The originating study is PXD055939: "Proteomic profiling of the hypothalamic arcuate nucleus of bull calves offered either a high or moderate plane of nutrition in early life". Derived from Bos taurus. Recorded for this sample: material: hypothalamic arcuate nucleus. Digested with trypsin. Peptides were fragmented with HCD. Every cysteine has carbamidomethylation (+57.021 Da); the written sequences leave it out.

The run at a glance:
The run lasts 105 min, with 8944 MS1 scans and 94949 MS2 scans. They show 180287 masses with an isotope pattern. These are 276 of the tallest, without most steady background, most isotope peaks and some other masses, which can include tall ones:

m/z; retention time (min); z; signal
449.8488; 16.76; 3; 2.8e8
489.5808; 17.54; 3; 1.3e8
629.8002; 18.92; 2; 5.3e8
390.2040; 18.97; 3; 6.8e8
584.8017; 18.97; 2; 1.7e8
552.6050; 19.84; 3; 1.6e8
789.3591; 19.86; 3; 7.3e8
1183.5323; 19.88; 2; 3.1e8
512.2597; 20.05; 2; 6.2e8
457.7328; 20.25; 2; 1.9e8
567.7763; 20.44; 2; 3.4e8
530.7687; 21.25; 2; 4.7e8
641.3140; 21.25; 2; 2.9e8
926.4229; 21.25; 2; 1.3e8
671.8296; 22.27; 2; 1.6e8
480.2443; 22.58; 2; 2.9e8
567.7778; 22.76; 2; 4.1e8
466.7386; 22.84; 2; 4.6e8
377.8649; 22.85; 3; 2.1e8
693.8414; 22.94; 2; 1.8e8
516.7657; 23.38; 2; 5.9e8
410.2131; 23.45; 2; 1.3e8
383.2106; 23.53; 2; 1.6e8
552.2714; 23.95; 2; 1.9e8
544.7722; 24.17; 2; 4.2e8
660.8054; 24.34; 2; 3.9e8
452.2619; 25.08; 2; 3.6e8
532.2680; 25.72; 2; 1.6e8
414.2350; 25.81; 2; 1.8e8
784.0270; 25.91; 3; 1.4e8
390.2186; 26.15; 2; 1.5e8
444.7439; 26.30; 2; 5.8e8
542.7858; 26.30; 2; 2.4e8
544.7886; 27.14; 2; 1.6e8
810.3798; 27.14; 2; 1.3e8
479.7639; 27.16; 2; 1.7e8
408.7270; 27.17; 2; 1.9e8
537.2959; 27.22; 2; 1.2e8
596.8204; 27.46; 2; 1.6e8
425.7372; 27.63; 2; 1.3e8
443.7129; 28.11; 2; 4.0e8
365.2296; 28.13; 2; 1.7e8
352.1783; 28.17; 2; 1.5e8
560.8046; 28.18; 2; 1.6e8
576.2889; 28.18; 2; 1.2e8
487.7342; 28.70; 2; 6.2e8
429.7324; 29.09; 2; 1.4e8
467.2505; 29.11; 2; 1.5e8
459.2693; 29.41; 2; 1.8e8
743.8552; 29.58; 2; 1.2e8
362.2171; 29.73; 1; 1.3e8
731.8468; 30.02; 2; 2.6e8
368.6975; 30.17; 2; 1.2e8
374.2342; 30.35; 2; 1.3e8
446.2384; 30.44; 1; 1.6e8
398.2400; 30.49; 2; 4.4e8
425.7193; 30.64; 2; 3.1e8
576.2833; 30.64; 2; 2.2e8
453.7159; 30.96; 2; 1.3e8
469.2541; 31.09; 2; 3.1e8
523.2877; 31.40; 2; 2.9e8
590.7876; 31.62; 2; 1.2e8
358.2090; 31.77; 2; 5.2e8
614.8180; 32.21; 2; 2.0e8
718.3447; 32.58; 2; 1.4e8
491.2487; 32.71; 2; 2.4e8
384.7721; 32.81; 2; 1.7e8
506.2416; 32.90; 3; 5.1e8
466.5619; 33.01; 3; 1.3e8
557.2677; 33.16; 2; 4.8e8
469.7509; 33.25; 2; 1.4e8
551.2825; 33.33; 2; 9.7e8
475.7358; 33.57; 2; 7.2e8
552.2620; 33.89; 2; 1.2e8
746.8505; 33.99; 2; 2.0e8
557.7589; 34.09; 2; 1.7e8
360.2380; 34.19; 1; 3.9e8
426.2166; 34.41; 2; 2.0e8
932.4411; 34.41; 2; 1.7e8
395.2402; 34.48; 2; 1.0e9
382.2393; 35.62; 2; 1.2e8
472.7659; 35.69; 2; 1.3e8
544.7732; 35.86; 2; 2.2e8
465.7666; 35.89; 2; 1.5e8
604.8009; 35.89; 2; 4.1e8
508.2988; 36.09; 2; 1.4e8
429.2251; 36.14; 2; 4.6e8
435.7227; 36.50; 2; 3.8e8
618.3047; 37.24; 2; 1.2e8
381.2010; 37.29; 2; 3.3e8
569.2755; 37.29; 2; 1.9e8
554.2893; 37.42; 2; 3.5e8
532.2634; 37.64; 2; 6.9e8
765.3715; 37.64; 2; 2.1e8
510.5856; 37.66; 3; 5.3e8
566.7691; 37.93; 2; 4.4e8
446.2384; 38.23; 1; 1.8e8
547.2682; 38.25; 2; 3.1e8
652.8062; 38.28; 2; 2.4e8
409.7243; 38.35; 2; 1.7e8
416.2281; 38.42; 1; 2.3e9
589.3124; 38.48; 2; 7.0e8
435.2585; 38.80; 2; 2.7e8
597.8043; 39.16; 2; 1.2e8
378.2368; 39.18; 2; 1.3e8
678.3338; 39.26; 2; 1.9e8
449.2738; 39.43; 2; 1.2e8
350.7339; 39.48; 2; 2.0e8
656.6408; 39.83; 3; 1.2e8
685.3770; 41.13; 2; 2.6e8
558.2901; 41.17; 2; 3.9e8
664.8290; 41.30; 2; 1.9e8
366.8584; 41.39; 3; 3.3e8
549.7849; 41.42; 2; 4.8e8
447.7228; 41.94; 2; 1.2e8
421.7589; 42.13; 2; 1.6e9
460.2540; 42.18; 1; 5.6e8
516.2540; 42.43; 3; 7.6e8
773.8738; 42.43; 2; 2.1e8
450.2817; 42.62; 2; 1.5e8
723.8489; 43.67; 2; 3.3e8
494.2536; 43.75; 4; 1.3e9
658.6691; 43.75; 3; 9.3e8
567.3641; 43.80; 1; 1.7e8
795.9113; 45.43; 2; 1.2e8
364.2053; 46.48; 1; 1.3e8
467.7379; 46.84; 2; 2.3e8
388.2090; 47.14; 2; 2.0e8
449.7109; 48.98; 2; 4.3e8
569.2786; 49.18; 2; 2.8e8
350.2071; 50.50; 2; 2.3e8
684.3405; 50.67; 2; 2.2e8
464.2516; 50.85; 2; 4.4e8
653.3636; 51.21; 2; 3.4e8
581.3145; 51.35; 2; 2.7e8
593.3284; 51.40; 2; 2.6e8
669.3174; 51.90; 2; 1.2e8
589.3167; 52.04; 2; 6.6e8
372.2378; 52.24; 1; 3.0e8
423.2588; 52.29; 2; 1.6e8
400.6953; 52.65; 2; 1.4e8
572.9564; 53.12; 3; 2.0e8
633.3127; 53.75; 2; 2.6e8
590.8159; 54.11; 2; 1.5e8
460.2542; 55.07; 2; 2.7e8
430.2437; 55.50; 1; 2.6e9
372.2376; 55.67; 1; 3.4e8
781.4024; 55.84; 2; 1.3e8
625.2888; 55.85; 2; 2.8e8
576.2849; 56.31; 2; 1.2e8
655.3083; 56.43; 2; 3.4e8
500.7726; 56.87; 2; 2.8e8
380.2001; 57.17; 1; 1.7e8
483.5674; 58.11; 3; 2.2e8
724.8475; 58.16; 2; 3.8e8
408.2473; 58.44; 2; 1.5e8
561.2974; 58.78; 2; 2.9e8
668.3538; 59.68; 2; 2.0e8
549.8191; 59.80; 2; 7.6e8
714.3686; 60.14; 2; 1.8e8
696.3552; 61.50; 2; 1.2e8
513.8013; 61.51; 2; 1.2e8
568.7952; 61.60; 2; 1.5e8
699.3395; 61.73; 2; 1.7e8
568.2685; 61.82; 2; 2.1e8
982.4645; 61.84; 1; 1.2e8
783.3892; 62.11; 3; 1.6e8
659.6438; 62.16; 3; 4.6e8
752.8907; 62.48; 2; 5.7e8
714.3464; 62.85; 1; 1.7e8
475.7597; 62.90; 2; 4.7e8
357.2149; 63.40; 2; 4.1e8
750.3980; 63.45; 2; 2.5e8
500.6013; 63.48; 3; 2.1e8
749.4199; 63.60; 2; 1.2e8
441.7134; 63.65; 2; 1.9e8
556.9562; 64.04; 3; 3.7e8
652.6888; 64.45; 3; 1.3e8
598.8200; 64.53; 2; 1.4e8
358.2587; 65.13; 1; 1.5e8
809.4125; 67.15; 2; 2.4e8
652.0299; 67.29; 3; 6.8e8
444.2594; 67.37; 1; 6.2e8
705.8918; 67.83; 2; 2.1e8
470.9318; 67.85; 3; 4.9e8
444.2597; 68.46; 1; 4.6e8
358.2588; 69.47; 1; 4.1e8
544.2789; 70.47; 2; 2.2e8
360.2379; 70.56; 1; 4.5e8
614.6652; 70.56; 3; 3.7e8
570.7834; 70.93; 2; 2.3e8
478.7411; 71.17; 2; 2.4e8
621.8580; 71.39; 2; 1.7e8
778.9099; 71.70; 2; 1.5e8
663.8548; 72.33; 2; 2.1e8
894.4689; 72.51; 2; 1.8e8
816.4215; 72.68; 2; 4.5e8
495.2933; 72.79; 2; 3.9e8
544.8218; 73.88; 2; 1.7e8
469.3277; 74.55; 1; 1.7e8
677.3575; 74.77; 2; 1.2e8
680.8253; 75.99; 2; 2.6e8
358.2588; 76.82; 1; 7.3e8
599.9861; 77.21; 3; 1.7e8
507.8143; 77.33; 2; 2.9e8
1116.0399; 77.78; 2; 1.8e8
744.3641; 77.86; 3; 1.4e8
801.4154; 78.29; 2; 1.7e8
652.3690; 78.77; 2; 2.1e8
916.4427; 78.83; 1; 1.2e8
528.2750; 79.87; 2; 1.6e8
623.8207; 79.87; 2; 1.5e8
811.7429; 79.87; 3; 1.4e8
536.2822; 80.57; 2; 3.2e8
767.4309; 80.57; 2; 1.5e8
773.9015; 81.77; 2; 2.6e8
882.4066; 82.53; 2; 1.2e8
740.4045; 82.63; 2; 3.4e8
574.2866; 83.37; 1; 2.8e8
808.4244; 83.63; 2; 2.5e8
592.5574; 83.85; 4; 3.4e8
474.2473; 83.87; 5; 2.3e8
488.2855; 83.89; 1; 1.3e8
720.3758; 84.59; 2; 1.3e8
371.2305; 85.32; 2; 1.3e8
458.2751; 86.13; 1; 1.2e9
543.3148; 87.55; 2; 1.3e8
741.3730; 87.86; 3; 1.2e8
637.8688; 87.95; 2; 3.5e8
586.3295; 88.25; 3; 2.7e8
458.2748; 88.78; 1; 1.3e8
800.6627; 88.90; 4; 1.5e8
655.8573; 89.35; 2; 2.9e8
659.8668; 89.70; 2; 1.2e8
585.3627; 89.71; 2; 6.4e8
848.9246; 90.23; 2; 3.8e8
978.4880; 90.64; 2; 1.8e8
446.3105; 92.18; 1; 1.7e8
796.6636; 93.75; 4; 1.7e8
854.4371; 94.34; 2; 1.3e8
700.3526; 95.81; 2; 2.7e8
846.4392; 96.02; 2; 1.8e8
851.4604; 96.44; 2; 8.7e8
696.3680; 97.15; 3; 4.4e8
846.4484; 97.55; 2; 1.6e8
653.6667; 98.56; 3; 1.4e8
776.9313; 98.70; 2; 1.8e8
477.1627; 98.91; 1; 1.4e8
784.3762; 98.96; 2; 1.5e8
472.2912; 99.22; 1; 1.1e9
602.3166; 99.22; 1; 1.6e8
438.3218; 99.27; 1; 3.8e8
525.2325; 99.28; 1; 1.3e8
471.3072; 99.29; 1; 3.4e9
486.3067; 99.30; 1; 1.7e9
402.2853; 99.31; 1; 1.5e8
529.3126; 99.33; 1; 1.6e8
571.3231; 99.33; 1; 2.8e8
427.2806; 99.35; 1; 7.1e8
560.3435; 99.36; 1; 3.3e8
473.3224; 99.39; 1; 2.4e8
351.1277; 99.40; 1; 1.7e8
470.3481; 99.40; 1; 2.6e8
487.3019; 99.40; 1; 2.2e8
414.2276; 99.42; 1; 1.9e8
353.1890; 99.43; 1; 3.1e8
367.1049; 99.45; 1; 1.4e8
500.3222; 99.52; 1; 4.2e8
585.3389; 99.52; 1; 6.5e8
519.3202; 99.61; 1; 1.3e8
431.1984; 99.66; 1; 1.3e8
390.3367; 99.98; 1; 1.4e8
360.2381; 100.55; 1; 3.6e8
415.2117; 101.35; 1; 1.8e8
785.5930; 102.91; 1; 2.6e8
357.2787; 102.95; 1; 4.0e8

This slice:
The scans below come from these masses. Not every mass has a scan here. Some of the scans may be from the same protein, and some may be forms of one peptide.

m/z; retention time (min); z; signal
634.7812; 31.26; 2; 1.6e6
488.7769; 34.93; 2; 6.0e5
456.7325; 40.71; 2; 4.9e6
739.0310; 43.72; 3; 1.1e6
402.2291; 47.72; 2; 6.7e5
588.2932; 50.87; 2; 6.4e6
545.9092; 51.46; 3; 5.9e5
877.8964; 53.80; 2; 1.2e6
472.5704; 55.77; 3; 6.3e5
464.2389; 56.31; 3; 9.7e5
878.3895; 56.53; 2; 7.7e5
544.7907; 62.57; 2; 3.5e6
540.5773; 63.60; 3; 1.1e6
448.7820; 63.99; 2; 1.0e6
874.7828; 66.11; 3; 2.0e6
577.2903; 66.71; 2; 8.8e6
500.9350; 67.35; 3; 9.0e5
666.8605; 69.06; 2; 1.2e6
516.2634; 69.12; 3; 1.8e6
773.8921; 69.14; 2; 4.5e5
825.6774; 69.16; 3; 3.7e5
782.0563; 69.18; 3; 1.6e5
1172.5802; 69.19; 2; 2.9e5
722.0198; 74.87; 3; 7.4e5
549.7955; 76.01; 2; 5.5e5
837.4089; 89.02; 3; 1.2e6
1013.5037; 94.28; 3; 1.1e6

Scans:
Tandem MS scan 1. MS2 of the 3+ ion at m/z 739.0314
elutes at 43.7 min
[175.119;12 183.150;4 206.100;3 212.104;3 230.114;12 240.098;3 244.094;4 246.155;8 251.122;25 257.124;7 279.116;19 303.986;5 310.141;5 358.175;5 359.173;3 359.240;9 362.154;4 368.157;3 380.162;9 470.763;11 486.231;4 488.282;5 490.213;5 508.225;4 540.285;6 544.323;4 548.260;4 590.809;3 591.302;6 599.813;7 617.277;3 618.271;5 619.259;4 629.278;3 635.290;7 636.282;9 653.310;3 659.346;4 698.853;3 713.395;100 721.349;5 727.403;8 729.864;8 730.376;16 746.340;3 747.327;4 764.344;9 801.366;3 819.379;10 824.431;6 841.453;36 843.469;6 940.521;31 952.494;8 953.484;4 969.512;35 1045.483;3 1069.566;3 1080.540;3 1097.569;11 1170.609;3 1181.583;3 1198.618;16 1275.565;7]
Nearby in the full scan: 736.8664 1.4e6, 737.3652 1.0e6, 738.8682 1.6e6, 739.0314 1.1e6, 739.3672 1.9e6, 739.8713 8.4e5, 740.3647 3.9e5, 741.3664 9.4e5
Explained peaks:
  175.119 y1 +R
  544.323 y4 +QQL
  659.346 y5 +D
  730.376 y6 +A
  843.469 y7 +L
  940.521 y8 +P
  470.763 y8 2+
  1069.566 y9 +E
  1170.609 y10 +T
  698.853 y12 2+ +PE
  548.260 b6
  635.290 b7 +S
  819.379 b9 +PS
  1045.483 b11 +PE
  1275.565 b13 +TE
  617.277 b7-H2O
  618.271 b7-NH3
  801.366 b9-H2O
  629.278 b13-H2O 2+
  212.104 internal GPG
Best hit: HAGPGQSPSPETEPLADQQLR
Confidence in the match: 0.99
Competing matches: nothing close

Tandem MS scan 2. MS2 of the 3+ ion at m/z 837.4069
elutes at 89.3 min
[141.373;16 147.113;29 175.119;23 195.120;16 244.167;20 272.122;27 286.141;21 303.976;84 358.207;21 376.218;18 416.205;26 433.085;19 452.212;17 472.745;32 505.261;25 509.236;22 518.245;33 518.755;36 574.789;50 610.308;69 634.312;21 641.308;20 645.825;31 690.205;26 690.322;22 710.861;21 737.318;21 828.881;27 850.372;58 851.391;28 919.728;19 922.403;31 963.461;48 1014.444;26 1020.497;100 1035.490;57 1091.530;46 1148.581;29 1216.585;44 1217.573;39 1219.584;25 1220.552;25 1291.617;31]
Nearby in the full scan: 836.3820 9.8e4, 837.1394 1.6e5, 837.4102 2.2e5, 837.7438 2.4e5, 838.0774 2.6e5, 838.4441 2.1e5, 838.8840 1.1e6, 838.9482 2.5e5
Explained peaks:
  147.113 y1 +K
  376.218 y3 +TQ
  505.261 y4 +E
  634.312 y5 +E
  850.372 y7 +SE
  963.461 y8 +L
  1020.497 y9 +G
  1091.530 y10 +A
  1220.552 y11 +E
  1291.617 y12 +A
  922.403 b8
  1035.490 b9 +L
  518.245 b9 2+
  1148.581 b10 +I
  574.789 b10 2+
  610.308 b11 2+ +A
  645.825 b12 2+ +A
  358.207 y3-H2O
  509.236 b9-H2O 2+
  272.122 internal AAE
Best hit: HPDPTTLCLIAAEAGLSEEETQK
Confidence in the match: 0.99
Competing matches: nothing close

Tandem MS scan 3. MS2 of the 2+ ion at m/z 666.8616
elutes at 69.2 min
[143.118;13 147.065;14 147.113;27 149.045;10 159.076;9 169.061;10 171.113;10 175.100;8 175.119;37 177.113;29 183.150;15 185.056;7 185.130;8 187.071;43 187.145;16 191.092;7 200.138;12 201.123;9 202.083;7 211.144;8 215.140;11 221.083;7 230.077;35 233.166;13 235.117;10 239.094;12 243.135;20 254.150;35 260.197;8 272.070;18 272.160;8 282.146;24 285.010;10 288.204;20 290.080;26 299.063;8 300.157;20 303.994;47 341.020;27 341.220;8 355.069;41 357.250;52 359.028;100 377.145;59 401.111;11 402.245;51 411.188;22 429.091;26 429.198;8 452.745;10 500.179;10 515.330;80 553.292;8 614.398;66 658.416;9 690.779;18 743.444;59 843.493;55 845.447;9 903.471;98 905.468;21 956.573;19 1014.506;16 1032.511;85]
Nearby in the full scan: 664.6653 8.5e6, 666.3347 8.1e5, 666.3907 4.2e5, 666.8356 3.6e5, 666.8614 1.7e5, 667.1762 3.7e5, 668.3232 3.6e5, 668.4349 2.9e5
Explained peaks:
  147.113 y1 +K
  260.197 y2 +L
  357.250 y3 +P
  658.416 y6 +STI
  843.493 y8 +GQ
  956.573 y9 +I
  230.077 b2 +ND
  377.145 b3 +F
  202.083 a2
Best hit: NDFIGQSTIPLK
Confidence in the match: 0.99
Competing matches: nothing close
Probable second peptide in the scan: EGIECEVINLR/2 at m/z 666.34, with y1 175.119, b2 187.071, y2 288.204, b3 300.157, y3 402.245, b4 429.198, y4 515.330, y5 614.398, y6 743.444, y7 903.471, y8 1032.511

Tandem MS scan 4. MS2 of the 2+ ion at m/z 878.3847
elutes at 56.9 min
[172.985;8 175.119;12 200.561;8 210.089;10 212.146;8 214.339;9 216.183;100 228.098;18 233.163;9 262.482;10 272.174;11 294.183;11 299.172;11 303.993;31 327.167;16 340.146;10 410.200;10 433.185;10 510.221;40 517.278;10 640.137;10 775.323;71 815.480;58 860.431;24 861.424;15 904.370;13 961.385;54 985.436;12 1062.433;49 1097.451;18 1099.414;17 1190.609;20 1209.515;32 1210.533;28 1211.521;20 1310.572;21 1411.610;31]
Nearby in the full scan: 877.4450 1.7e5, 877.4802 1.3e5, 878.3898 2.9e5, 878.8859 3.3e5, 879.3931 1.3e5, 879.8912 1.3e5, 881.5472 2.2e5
Explained peaks:
  175.119 y1 +R
  272.174 y2 +P
  775.323 y6
  904.370 y7 +E
  961.385 y8 +G
  1062.433 y9 +T
  1209.515 y10 +F
  1310.572 y11 +T
  1411.610 y12 +T
  228.098 b3-H2O
  327.167 b4-H2O
Best hit: ASSVTTFTGEPN[+0.9840]MCPR
Confidence in the match: 0.90
Competing matches: nothing close

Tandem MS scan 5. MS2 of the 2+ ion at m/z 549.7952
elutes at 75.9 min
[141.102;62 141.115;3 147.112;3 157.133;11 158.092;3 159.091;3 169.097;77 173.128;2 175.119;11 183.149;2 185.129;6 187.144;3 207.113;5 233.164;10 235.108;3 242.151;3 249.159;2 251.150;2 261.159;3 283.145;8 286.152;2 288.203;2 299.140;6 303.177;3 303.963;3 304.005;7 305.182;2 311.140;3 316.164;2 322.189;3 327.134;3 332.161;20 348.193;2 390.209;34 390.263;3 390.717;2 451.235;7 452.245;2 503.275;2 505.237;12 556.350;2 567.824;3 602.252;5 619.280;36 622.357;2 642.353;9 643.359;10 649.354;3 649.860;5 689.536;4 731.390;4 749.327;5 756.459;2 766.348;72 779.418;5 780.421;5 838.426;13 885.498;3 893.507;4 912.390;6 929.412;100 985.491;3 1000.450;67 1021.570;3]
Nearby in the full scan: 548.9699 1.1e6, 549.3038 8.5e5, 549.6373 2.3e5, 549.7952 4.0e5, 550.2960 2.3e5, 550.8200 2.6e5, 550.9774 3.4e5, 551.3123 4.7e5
Explained peaks:
  147.112 y1 +K
  305.182 y3 +SA
  452.245 y4 +F
  622.357 y6 +GL
  838.426 y8 +SE
  985.491 y9 +F
  261.159 b2 +LF
  348.193 b3 +S
  233.164 a2
Best hit: LFSEGLFSAK
Confidence in the match: 0.90
Competing matches: nothing close

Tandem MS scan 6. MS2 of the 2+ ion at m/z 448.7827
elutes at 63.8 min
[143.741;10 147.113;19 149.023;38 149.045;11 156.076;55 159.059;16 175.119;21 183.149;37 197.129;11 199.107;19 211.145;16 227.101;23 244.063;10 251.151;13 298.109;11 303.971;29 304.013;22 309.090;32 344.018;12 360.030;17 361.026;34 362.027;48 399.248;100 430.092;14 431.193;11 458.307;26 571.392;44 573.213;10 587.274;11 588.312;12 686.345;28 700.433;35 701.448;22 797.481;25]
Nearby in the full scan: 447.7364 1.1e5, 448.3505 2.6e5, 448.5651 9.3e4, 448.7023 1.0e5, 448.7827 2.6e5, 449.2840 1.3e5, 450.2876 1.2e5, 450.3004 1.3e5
Explained peaks:
  175.119 y1 +R
  458.307 y4 +ALV
  571.392 y5 +L
  700.433 y6 +E
  797.481 y7 +P
  399.248 y7 2+
  197.129 b2 +VP
Best hit: VPELALVR
Confidence in the match: 0.99
Competing matches: nothing close

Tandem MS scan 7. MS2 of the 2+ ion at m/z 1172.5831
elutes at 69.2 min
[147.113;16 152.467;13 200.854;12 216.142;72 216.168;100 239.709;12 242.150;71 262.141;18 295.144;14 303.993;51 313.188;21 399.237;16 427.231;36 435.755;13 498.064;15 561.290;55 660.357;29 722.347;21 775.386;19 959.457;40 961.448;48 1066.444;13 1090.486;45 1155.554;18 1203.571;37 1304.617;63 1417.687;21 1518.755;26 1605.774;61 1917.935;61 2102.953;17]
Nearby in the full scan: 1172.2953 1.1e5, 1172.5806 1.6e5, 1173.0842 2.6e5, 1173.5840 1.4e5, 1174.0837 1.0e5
Explained peaks:
  147.113 y1 +K
  262.141 y2 +D
  561.290 y5 +GEL
  660.357 y6 +V
  775.386 y7 +D
  961.448 y9 +GE
  1090.486 y10 +E
  1203.571 y11 +L
  1304.617 y12 +T
  1417.687 y13 +L
  1518.755 y14 +T
  1605.774 y15 +S
  1917.935 y18 +PSQ
  959.457 y18 2+
  242.150 b2 +IQ
  313.188 b3 +A
  427.231 b4 +N
  722.347 b7-NH3
  399.237 a4
Best hit: IQANPSQSTLTLEGEDVGELDK
Confidence in the match: 0.99
Competing matches: nothing close

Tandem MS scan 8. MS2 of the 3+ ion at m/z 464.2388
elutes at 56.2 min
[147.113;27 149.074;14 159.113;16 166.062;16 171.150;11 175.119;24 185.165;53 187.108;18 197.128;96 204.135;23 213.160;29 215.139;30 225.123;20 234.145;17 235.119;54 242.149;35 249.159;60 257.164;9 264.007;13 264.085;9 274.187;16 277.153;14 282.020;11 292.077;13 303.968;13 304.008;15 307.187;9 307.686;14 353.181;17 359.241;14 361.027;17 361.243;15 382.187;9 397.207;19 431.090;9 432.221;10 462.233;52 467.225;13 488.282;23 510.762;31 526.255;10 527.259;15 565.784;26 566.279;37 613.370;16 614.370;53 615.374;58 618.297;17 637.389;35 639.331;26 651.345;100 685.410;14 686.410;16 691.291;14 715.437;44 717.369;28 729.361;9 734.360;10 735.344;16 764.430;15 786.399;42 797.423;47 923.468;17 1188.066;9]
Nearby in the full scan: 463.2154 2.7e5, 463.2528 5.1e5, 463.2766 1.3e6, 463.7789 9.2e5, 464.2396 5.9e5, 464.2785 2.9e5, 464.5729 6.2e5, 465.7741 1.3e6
Explained peaks:
  147.113 y1 +K
  234.145 y2 +S
  397.207 y3 +Y
  526.255 y4 +E
  639.331 y5 +L
  786.399 y6 +F
  923.468 y7 +H
  462.233 y7 2+
  510.762 y8 2+ +P
  565.784 y9-H2O 2+
  566.279 y9-NH3 2+
  225.123 b2-H2O
  353.181 b3-H2O
  734.360 b6-H2O
  735.344 b6-NH3
  215.139 a2
  382.187 internal PHF
  527.259 internal HFLE
Best hit: EIQPHFLEYSK
Confidence in the match: 0.99
Competing matches: nothing close

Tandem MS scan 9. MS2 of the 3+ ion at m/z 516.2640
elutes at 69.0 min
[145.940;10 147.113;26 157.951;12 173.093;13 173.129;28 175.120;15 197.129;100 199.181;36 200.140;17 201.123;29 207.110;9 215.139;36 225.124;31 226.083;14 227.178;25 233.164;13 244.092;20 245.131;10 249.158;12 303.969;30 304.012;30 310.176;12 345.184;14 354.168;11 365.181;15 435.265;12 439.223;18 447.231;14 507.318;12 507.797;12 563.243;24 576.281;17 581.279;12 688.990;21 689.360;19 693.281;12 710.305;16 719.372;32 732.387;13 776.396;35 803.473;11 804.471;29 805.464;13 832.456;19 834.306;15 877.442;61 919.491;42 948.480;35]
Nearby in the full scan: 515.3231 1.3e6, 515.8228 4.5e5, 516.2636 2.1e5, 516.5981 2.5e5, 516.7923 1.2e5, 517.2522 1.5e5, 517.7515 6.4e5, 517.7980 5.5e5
Explained peaks:
  147.113 y1 +K
  310.176 y2 +Y
  447.231 y3 +H
  576.281 y4 +E
  689.360 y5 +L
  345.184 y5 2+
  776.396 y6 +S
  877.442 y7 +T
  439.223 y7 2+
  948.480 y8 +A
  225.124 b2-H2O
  354.168 b3-H2O
  215.139 a2
Best hit: ELENLATSLEHYK
Confidence in the match: 0.99
Competing matches: nothing close

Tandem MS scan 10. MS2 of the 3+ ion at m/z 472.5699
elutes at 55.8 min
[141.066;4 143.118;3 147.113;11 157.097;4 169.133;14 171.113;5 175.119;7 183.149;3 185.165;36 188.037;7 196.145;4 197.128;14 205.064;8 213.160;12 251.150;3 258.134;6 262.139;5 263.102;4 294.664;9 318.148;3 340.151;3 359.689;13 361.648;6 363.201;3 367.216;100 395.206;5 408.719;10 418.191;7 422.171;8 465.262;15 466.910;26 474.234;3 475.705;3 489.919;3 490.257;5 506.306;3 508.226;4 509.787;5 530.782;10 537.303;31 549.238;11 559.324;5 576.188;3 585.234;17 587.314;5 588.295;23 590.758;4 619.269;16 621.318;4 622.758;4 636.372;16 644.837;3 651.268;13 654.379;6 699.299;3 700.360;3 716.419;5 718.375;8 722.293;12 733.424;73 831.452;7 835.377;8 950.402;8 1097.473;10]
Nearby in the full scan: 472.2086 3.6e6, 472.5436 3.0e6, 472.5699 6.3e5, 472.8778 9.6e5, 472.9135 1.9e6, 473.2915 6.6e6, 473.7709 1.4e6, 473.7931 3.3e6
Explained peaks:
  175.119 y1 +R
  294.664 y4 2+ +EQR
  408.719 y6 2+ +LD
  465.262 y7 2+ +I
  340.151 b3 +[-17.0265]-QLD
  197.128 a2
Best hit: [-17.0265]-QLDM[+15.9949]ILDEQRR
Confidence in the match: 0.90
Competing matches: nothing close
Probable second peptide in the scan: LGM[+15.9949]FDLHYCDK/3 at m/z 472.21, with y1 147.113, b2 171.113, y2 262.139, b3 318.148, y3 422.171, y4 585.234, y5 722.293, y6 835.377, y7 950.402, y8 1097.473

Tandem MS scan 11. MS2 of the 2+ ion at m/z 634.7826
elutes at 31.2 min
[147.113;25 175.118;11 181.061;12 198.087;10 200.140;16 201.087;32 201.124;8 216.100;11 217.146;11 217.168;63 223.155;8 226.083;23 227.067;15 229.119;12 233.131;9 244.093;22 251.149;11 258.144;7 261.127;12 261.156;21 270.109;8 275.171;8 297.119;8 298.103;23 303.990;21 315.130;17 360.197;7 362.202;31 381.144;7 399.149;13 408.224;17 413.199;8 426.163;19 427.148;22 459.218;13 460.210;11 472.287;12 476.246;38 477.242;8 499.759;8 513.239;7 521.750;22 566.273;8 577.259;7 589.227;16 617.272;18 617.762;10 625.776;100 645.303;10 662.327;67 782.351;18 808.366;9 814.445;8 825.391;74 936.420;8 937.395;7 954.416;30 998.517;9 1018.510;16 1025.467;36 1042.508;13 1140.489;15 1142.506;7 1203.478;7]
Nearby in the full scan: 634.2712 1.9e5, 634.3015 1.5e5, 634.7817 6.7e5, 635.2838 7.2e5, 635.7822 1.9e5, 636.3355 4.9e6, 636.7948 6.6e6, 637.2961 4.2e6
Explained peaks:
  147.113 y1 +K
  275.171 y2 +Q
  362.202 y3 +S
  476.246 y4 +N
  662.327 y5 +W
  825.391 y6 +Y
  413.199 y6 2+
  1025.467 y8 +AE
  513.239 y8 2+
  1140.489 y9 +D
  244.093 b2 +QD
  315.130 b3 +A
  258.144 y2-NH3
  459.218 y4-NH3
  645.303 y5-NH3
  808.366 y6-NH3
  936.420 y7-H2O
  937.395 y7-NH3
  226.083 b2-H2O
  227.067 b2-NH3
  297.119 b3-H2O
  298.103 b3-NH3
  426.163 b4-H2O
  427.148 b4-NH3
  589.227 b5-H2O
  216.100 a2
  625.776 parent-H2O 2+
  201.087 internal AE
Best hit: QDAEYWNSQK
Confidence in the match: 0.99
Competing matches: nothing close

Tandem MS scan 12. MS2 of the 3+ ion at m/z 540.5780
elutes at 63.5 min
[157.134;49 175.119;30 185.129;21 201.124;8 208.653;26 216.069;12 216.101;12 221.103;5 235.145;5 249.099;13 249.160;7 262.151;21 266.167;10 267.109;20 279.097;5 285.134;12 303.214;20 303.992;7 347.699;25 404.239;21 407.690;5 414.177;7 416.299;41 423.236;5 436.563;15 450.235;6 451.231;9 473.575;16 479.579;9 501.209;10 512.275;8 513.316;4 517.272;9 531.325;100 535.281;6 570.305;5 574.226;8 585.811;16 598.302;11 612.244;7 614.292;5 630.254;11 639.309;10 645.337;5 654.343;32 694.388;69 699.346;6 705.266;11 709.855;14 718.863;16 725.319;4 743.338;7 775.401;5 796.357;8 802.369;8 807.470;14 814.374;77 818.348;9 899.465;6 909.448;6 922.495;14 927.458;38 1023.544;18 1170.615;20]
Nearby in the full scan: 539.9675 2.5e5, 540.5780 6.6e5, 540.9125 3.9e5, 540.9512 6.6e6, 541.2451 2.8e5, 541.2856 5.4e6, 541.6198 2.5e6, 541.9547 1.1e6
Explained peaks:
  175.119 y1 +R
  262.151 y2 +S
  639.309 y5 +VYD
  802.369 y6 +Y
  574.226 b5
  705.266 b6 +M
  818.348 b7 +L
Best hit: AHSDYMLYVYDSR
Confidence in the match: 0.90
Competing matches: nothing close
Probable second peptide in the scan: ALEHFTDLYDIKR/3 at m/z 540.95, with b2 185.129, y2 303.214, y3 416.299, b4 451.231, y4 531.325, b5 598.302, y5 694.388, b6 699.346, y6 807.470, b7 814.374, y7 922.495, b8 927.458, y8 1023.544, y9 1170.615

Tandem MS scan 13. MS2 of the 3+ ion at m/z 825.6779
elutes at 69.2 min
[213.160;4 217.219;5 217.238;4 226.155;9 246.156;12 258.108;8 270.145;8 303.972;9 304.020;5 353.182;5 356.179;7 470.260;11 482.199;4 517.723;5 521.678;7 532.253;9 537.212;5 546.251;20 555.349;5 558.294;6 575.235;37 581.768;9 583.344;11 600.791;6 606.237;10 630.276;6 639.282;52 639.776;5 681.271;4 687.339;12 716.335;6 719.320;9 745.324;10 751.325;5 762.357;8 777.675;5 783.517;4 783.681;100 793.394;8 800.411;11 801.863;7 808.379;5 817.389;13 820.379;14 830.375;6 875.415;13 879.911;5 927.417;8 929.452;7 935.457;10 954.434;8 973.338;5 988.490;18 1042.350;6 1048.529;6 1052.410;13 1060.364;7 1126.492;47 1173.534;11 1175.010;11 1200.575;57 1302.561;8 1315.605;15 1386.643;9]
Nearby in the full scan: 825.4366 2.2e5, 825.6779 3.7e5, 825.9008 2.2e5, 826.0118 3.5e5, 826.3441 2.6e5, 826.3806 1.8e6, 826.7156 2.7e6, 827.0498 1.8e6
Explained peaks:
  558.294 y4
  687.339 y5 +E
  800.411 y6 +I
  929.452 y7 +E
  1173.534 y9 +DE
  1302.561 y10 +E
  973.338 b8
  1060.364 b9 +S
  1042.350 b9-H2O
  521.678 b9-H2O 2+
Best hit: ECDHSQTDSLEDEEIETFYK
Confidence in the match: 0.90
Competing matches: nothing close

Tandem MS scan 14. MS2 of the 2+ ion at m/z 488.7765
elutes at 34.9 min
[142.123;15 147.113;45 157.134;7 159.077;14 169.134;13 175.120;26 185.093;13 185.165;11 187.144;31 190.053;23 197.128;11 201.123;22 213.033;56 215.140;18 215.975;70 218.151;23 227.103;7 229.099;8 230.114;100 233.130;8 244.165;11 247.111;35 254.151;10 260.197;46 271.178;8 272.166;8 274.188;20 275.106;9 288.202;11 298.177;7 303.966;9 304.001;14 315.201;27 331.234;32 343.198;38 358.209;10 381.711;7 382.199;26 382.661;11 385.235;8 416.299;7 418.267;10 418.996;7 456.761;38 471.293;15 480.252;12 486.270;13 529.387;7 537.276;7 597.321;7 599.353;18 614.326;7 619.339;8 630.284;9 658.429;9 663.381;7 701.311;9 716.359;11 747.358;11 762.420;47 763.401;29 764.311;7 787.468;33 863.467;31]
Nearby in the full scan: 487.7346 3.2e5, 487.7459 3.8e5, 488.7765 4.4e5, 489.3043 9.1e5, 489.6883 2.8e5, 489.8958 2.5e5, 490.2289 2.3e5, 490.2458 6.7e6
Explained peaks:
  147.113 y1 +K
  244.165 y2 +P
  358.209 y3 +N
  486.270 y4 +Q
  599.353 y5 +L
  762.420 y6 +Y
  381.711 y6 2+
  863.467 y7 +T
  215.140 b2 +IT
  619.339 b5 +YLQ
  197.128 b2-H2O
  716.359 b6-NH3
  187.144 a2
Best hit: ITYLQNPK
Confidence in the match: 0.99
Competing matches: nothing close

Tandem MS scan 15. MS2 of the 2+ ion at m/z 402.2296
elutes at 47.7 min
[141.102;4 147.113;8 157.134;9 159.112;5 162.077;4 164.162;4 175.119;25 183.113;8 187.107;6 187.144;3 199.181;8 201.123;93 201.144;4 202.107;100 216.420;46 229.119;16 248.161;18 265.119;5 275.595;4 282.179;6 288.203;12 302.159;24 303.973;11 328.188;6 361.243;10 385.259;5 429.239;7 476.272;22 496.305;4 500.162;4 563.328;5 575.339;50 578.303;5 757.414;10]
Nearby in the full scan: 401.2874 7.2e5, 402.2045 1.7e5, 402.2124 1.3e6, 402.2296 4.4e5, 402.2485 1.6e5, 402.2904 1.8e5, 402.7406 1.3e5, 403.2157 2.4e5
Explained peaks:
  147.113 y1 +K
  248.161 y2 +T
  361.243 y3 +I
  476.272 y4 +D
  575.339 y5 +V
  229.119 b2 +DL
  328.188 b3 +V
  201.123 a2
Best hit: DLVDITK
Confidence in the match: 0.99
Competing matches: nothing close

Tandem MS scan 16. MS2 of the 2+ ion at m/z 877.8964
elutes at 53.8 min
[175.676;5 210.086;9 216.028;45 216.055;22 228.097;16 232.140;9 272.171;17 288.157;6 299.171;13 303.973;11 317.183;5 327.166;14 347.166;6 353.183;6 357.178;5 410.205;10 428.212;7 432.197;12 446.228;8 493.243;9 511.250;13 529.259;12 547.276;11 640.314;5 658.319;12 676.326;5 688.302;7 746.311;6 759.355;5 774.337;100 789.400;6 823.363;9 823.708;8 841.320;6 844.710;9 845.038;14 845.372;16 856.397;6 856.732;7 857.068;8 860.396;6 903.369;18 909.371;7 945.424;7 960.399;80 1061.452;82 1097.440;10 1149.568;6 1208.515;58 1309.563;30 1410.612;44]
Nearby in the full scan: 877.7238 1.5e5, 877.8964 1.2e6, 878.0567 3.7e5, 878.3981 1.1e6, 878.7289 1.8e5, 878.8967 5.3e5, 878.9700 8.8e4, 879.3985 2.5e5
Compared with scan 4, the neutral mass is about 0.98 Da lighter. Recurring here: scan 4's y2. Shifted by that mass: that scan's y6 to 774.337, y8 to 960.399, y9 to 1061.452, y10 to 1208.515, y12 to 1410.612.
Explained peaks:
  272.171 y2 +PR
  432.197 y3 +C
  774.337 y6 +PNM
  903.369 y7 +E
  960.399 y8 +G
  1061.452 y9 +T
  1208.515 y10 +F
  1309.563 y11 +T
  1410.612 y12 +T
  446.228 b5
  547.276 b6 +T
  228.097 b3-H2O
  327.166 b4-H2O
  428.212 b5-H2O
  529.259 b6-H2O
  676.326 b7-H2O
  288.157 internal SVT
Best hit: ASSVTTFTGEPNMCPR
Confidence in the match: 0.99
Competing matches: nothing close

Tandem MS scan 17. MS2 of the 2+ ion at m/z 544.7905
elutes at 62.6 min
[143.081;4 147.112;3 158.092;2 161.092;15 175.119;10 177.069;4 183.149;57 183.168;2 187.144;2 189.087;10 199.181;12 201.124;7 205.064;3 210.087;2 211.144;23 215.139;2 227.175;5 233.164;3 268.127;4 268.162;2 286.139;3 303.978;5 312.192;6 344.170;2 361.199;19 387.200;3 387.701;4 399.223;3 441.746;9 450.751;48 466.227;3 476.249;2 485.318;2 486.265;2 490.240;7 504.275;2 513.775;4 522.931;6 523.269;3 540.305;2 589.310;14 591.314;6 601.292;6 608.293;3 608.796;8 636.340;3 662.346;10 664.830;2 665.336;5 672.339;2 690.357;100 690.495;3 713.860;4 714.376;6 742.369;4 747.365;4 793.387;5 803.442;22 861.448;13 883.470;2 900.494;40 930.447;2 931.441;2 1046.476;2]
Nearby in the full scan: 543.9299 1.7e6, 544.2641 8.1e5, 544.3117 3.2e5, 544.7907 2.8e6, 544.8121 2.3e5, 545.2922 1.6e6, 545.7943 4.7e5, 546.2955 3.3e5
Explained peaks:
  175.119 y1 +R
  361.199 y2 +W
  490.240 y3 +E
  589.310 y4 +V
  690.357 y5 +T
  803.442 y6 +I
  900.494 y7 +P
  450.751 y7 2+
  189.087 b2 +TS
  286.139 b3 +P
  399.223 b4 +I
  158.092 y1-NH3
  344.170 y2-NH3
  883.470 y7-NH3
  441.746 y7-H2O 2+
  268.127 b3-H2O
  161.092 a2
  183.149 internal PI-CO
  187.144 internal IT-CO
  201.124 internal TV
  211.144 internal PI
  215.139 internal IT
  312.192 internal PIT
  540.305 internal PITVE
Best hit: TSPITVEWR
Confidence in the match: 0.80
Competing matches: TSPLTVEWR 0.15
Probable second peptide in the scan: M[+15.9949]GPLGLDHMASSIER/3 at m/z 543.93, with b2 205.064, y4 504.275, y5 591.314, y6 662.346, y7 793.387, y8 930.447

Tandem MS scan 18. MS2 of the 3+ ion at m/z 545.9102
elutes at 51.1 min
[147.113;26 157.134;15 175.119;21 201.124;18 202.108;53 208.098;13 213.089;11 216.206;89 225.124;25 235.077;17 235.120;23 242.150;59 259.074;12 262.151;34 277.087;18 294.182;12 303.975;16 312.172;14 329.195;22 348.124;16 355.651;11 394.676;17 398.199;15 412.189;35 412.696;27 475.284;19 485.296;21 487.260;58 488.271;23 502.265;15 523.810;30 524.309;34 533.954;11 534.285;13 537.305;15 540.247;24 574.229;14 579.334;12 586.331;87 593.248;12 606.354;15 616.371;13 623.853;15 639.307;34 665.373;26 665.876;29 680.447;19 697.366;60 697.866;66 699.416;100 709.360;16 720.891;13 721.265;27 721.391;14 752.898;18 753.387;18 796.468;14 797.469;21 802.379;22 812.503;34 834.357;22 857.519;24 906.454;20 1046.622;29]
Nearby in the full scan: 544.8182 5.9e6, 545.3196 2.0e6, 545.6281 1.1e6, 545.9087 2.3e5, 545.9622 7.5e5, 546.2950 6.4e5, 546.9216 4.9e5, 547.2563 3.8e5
Against scan 12, this peptide measures about 16.00 Da heavier. Recurring here: that scan's b5, y1, y2, y5 and y6. Shifted by that mass: that scan's b6 to 721.265, b7 to 834.357.
Explained peaks:
  175.119 y1 +R
  262.151 y2 +S
  540.247 y4 +YD
  639.307 y5 +V
  802.379 y6 +Y
  574.229 b5
  721.265 b6 +M[+15.9949]
  834.357 b7 +L
Best hit: AHSDYM[+15.9949]LYVYDSR
Confidence in the match: 0.90
Competing matches: nothing close

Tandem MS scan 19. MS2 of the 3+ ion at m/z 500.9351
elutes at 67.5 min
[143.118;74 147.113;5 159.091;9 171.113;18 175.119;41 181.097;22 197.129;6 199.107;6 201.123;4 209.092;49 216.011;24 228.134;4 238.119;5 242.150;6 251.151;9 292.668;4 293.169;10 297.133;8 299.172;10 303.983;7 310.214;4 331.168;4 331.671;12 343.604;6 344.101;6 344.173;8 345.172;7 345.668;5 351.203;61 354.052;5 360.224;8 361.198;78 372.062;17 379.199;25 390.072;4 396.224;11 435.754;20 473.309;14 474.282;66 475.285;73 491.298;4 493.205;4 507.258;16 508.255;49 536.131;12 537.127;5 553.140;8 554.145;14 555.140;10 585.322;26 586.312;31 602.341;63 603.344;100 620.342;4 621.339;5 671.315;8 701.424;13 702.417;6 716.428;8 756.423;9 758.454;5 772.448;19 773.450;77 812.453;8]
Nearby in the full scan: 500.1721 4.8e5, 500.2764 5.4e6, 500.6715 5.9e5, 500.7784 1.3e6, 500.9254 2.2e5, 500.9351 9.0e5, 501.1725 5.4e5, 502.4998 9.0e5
Explained peaks:
  147.113 y1 +K
  360.224 y3 +NV
  473.309 y4 +L
  701.424 y6 +DL
  251.151 b2 +HL
  508.255 b4 +QE
  671.315 b5 +Y
  812.453 y7-NH3
  361.198 b3-H2O
Best hit: HLQEYQDLLNVK with an M+1 precursor
Confidence in the match: 0.90
Competing matches: nothing close

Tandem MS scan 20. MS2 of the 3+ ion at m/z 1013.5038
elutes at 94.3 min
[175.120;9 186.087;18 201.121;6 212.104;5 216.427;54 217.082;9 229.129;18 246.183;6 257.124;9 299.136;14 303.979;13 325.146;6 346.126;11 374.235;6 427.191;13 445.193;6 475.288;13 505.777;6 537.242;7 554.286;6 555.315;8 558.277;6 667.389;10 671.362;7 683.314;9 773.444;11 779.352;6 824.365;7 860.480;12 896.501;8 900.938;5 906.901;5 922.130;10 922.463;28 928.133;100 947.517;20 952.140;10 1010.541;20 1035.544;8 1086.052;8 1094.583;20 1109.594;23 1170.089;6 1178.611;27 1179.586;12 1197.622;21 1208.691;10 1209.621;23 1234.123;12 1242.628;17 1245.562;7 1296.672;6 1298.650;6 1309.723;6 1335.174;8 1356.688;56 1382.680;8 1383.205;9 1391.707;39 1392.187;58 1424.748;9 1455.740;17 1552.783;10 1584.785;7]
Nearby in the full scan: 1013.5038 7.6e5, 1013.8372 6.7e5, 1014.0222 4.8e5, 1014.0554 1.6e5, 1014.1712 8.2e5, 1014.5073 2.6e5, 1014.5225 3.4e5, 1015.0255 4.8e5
Explained peaks:
  175.120 y1 +R
  667.389 y5
  896.501 y7 +TQ
  1010.541 y8 +N
  505.777 y8 2+
  1109.594 y9 +V
  555.315 y9 2+
  1208.691 y10 +V
  1309.723 y11 +T
  1424.748 y12 +D
  1035.544 y17 2+
  1086.052 y18 2+ +T
  1178.611 y20 2+ +GQ
  1242.628 y21 2+ +Q
  1335.174 y23 2+ +GQ
  1391.707 y24 2+ +P[+15.9949]
  1455.740 y26 2+ +GA
  186.087 b3 +GAG
  257.124 b4 +A
  427.191 b6 +P[+15.9949]G
  683.314 b8 +QQ
  1170.089 y20-NH3 2+
  1234.123 y21-NH3 2+
  1382.680 y24-H2O 2+
  1383.205 y24-NH3 2+
  537.242 b7-H2O
  229.129 a4
  299.136 internal P[+15.9949]GQ
Best hit: GAGAP[+15.9949]GQQGQTFQQELDTVVNTQHEILR
Confidence in the match: 0.90
Competing matches: nothing close

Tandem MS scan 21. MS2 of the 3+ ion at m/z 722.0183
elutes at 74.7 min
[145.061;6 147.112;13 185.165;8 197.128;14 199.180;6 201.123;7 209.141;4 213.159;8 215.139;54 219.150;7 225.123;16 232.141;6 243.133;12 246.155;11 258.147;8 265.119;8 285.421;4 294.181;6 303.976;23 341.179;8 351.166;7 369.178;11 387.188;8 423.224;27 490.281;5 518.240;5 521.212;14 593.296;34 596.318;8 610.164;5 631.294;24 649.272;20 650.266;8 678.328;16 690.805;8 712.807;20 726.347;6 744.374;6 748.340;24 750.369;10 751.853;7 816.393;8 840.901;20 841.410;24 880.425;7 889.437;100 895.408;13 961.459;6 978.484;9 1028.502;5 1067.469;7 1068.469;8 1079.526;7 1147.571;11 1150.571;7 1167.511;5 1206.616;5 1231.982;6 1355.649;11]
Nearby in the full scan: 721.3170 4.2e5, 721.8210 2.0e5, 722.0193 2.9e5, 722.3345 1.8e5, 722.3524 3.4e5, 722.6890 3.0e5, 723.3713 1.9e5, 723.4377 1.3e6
Explained peaks:
  147.112 y1 +K
  631.294 y5
  744.374 y6 +L
  1028.502 y8 +HF
  1355.649 y11 +PTE
  678.328 y11 2+
  840.901 y14 2+ +PLD
  889.437 y15 2+ +P
  961.459 y17 2+ +GS
  243.133 b2 +EI
  387.188 b4 +GS
  880.425 b16 2+
  258.147 y2-H2O
  225.123 b2-H2O
  369.178 b4-H2O
  215.139 a2
  145.061 internal GS
  423.224 internal PPLD
  841.410 y14 2+ isotope
Best hit: EIGSPPLDPTEHFLPEEEK
Confidence in the match: 0.99
Competing matches: nothing close

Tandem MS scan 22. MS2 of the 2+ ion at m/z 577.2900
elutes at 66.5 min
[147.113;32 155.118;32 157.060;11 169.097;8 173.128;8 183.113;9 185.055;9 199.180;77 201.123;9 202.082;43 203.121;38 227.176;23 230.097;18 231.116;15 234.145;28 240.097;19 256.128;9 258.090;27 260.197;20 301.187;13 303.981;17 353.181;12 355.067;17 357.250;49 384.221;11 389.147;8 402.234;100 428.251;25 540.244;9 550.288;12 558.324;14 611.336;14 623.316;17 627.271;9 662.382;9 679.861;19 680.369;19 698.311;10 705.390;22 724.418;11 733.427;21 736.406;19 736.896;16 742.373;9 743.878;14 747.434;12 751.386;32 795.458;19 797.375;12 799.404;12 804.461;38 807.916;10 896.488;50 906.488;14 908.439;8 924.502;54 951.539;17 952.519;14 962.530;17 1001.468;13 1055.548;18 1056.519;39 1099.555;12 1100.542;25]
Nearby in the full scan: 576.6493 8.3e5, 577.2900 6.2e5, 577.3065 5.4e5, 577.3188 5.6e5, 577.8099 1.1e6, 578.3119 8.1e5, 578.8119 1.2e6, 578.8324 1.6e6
Explained peaks:
  147.113 y1 +K
  301.187 y3 +GP
  662.382 y6 +TLF
  733.427 y7 +A
  896.488 y8 +Y
  1056.519 y9 +C
  258.090 b2 +PC
  230.097 a2
Best hit: PCYATLFGPK
Confidence in the match: 0.99
Competing matches: nothing close

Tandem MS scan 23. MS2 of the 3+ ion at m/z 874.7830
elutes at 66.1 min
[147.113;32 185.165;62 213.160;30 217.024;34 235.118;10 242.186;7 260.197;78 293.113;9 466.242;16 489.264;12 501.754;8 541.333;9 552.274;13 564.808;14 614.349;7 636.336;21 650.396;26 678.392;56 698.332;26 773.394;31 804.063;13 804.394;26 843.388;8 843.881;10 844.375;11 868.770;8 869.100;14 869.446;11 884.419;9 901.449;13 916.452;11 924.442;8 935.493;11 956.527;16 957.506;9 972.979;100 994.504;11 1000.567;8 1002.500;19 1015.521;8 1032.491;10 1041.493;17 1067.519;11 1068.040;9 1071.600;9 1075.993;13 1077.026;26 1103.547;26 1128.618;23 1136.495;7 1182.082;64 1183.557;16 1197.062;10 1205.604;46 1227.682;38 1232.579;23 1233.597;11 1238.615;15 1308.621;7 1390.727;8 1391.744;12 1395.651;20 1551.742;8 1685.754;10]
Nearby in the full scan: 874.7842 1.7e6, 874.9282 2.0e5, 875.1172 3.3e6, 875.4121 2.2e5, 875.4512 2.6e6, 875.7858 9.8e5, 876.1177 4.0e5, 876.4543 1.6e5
Explained peaks:
  147.113 y1 +K
  260.197 y2 +I
  489.264 y4 +ND
  636.336 y5 +F
  773.394 y6 +H
  901.449 y7 +Q
  1002.500 y8 +T
  501.754 y8 2+
  1103.547 y9 +T
  552.274 y9 2+
  1232.579 y10 +E
  1395.651 y11 +Y
  698.332 y11 2+
  1551.742 y13 +GV
  924.442 y17 2+
  972.979 y18 2+ +P
  1041.493 y19 2+ +H
  1077.026 y20 2+ +A
  1205.604 y23 2+ +SGI
  804.063 y23 3+
  213.160 b2 +LV
  541.333 b6
  678.392 b7 +H
  1000.567 b11
  1071.600 b12 +A
  1128.618 b13 +G
  564.808 b13 2+
  1227.682 b14 +V
  614.349 b14 2+
  1390.727 b15 +Y
  1182.082 b23 2+
  1238.615 b24 2+ +I
  242.186 y2-H2O
  884.419 y7-NH3
  1032.491 y19-H2O 2+
  1197.062 y23-NH3 2+
  185.165 a2
  650.396 a7
  868.770 parent-H2O 3+
  869.100 parent-NH3 3+
  235.118 internal HP
  293.113 internal YE
  804.394 y23 3+ isotope
Best hit: LVSGIAHPGPAAGVYETTQHFNDIK
Confidence in the match: 0.99
Competing matches: nothing close

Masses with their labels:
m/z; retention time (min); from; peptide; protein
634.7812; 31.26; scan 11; QDAEYWNSQK; DR-beta chain (Q30263)
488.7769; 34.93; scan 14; ITYLQNPK; FUT8
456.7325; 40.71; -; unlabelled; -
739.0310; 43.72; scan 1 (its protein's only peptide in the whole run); HAGPGQSPSPETEPLADQQLR; ADGRA2 (rests on one peptide)
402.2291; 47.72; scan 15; DLVDITK; GTF2F2
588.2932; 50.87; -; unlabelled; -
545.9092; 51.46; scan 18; AHSDYM[+15.9949]LYVYDSR; CADM1
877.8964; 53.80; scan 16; ASSVTTFTGEPNMCPR; CRIP2
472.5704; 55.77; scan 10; [-17.0265]-QLDM[+15.9949]ILDEQRR; LMAN1
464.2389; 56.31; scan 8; EIQPHFLEYSK; DR-beta chain (Q30263)
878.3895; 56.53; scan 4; ASSVTTFTGEPN[+0.9840]MCPR; CRIP2
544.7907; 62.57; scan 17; TSPITVEWR (I or L uncertain); DR-beta chain (Q30263)
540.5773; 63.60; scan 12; AHSDYMLYVYDSR; CADM1
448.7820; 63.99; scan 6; VPELALVR; PLCD1
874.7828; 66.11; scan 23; LVSGIAHPGPAAGVYETTQHFNDIK; LMAN1
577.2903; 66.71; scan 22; PCYATLFGPK; CRIP2
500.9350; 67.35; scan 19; HLQEYQDLLNVK with an M+1 precursor; GFAP
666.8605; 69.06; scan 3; NDFIGQSTIPLK; PLCD1
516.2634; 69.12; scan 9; ELENLATSLEHYK; KIFBP
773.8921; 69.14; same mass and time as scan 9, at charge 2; ELENLATSLEHYK; KIFBP
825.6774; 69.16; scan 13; ECDHSQTDSLEDEEIETFYK; PLCD1
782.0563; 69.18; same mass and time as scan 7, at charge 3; IQANPSQSTLTLEGEDVGELDK; CLSTN1
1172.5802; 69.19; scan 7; IQANPSQSTLTLEGEDVGELDK; CLSTN1
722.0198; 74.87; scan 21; EIGSPPLDPTEHFLPEEEK; KIFBP
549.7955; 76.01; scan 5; LFSEGLFSAK; GAPVD1
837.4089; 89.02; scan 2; HPDPTTLCLIAAEAGLSEEETQK; HOPX
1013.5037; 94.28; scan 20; GAGAP[+15.9949]GQQGQTFQQELDTVVNTQHEILR; LMAN1

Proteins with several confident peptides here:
- Scans 3, 6 and 13: 3 peptides of 1-phosphatidylinositol 4,5-bisphosphate phosphodiesterase delta-1 (PLCD1, P10895). These scans cover residues 187-206, 694-701 and 713-724 of its 756 residues.
- Scans 4, 16 and 22: 2 peptides of Cysteine-rich protein 2 (CRIP2, Q0VFX8). These scans cover residues 56-65 and 113-128 of its 208 residues.
- Scans 8, 11 and 17: 3 peptides of DR-beta chain (Q30263). These scans cover residues 31-41, 85-94 and 210-218 of its 266 residues.
- Scans 9 and 21: 2 peptides of KIF-binding protein (KIFBP, Q3SYS9). These scans cover residues 175-193 and 565-577 of its 621 residues.
- Scans 10, 20 and 23: 3 peptides of Lectin, mannose binding 1 (LMAN1, F1ME46). These scans cover residues 409-419, 432-459 and 474-498 of its 568 residues.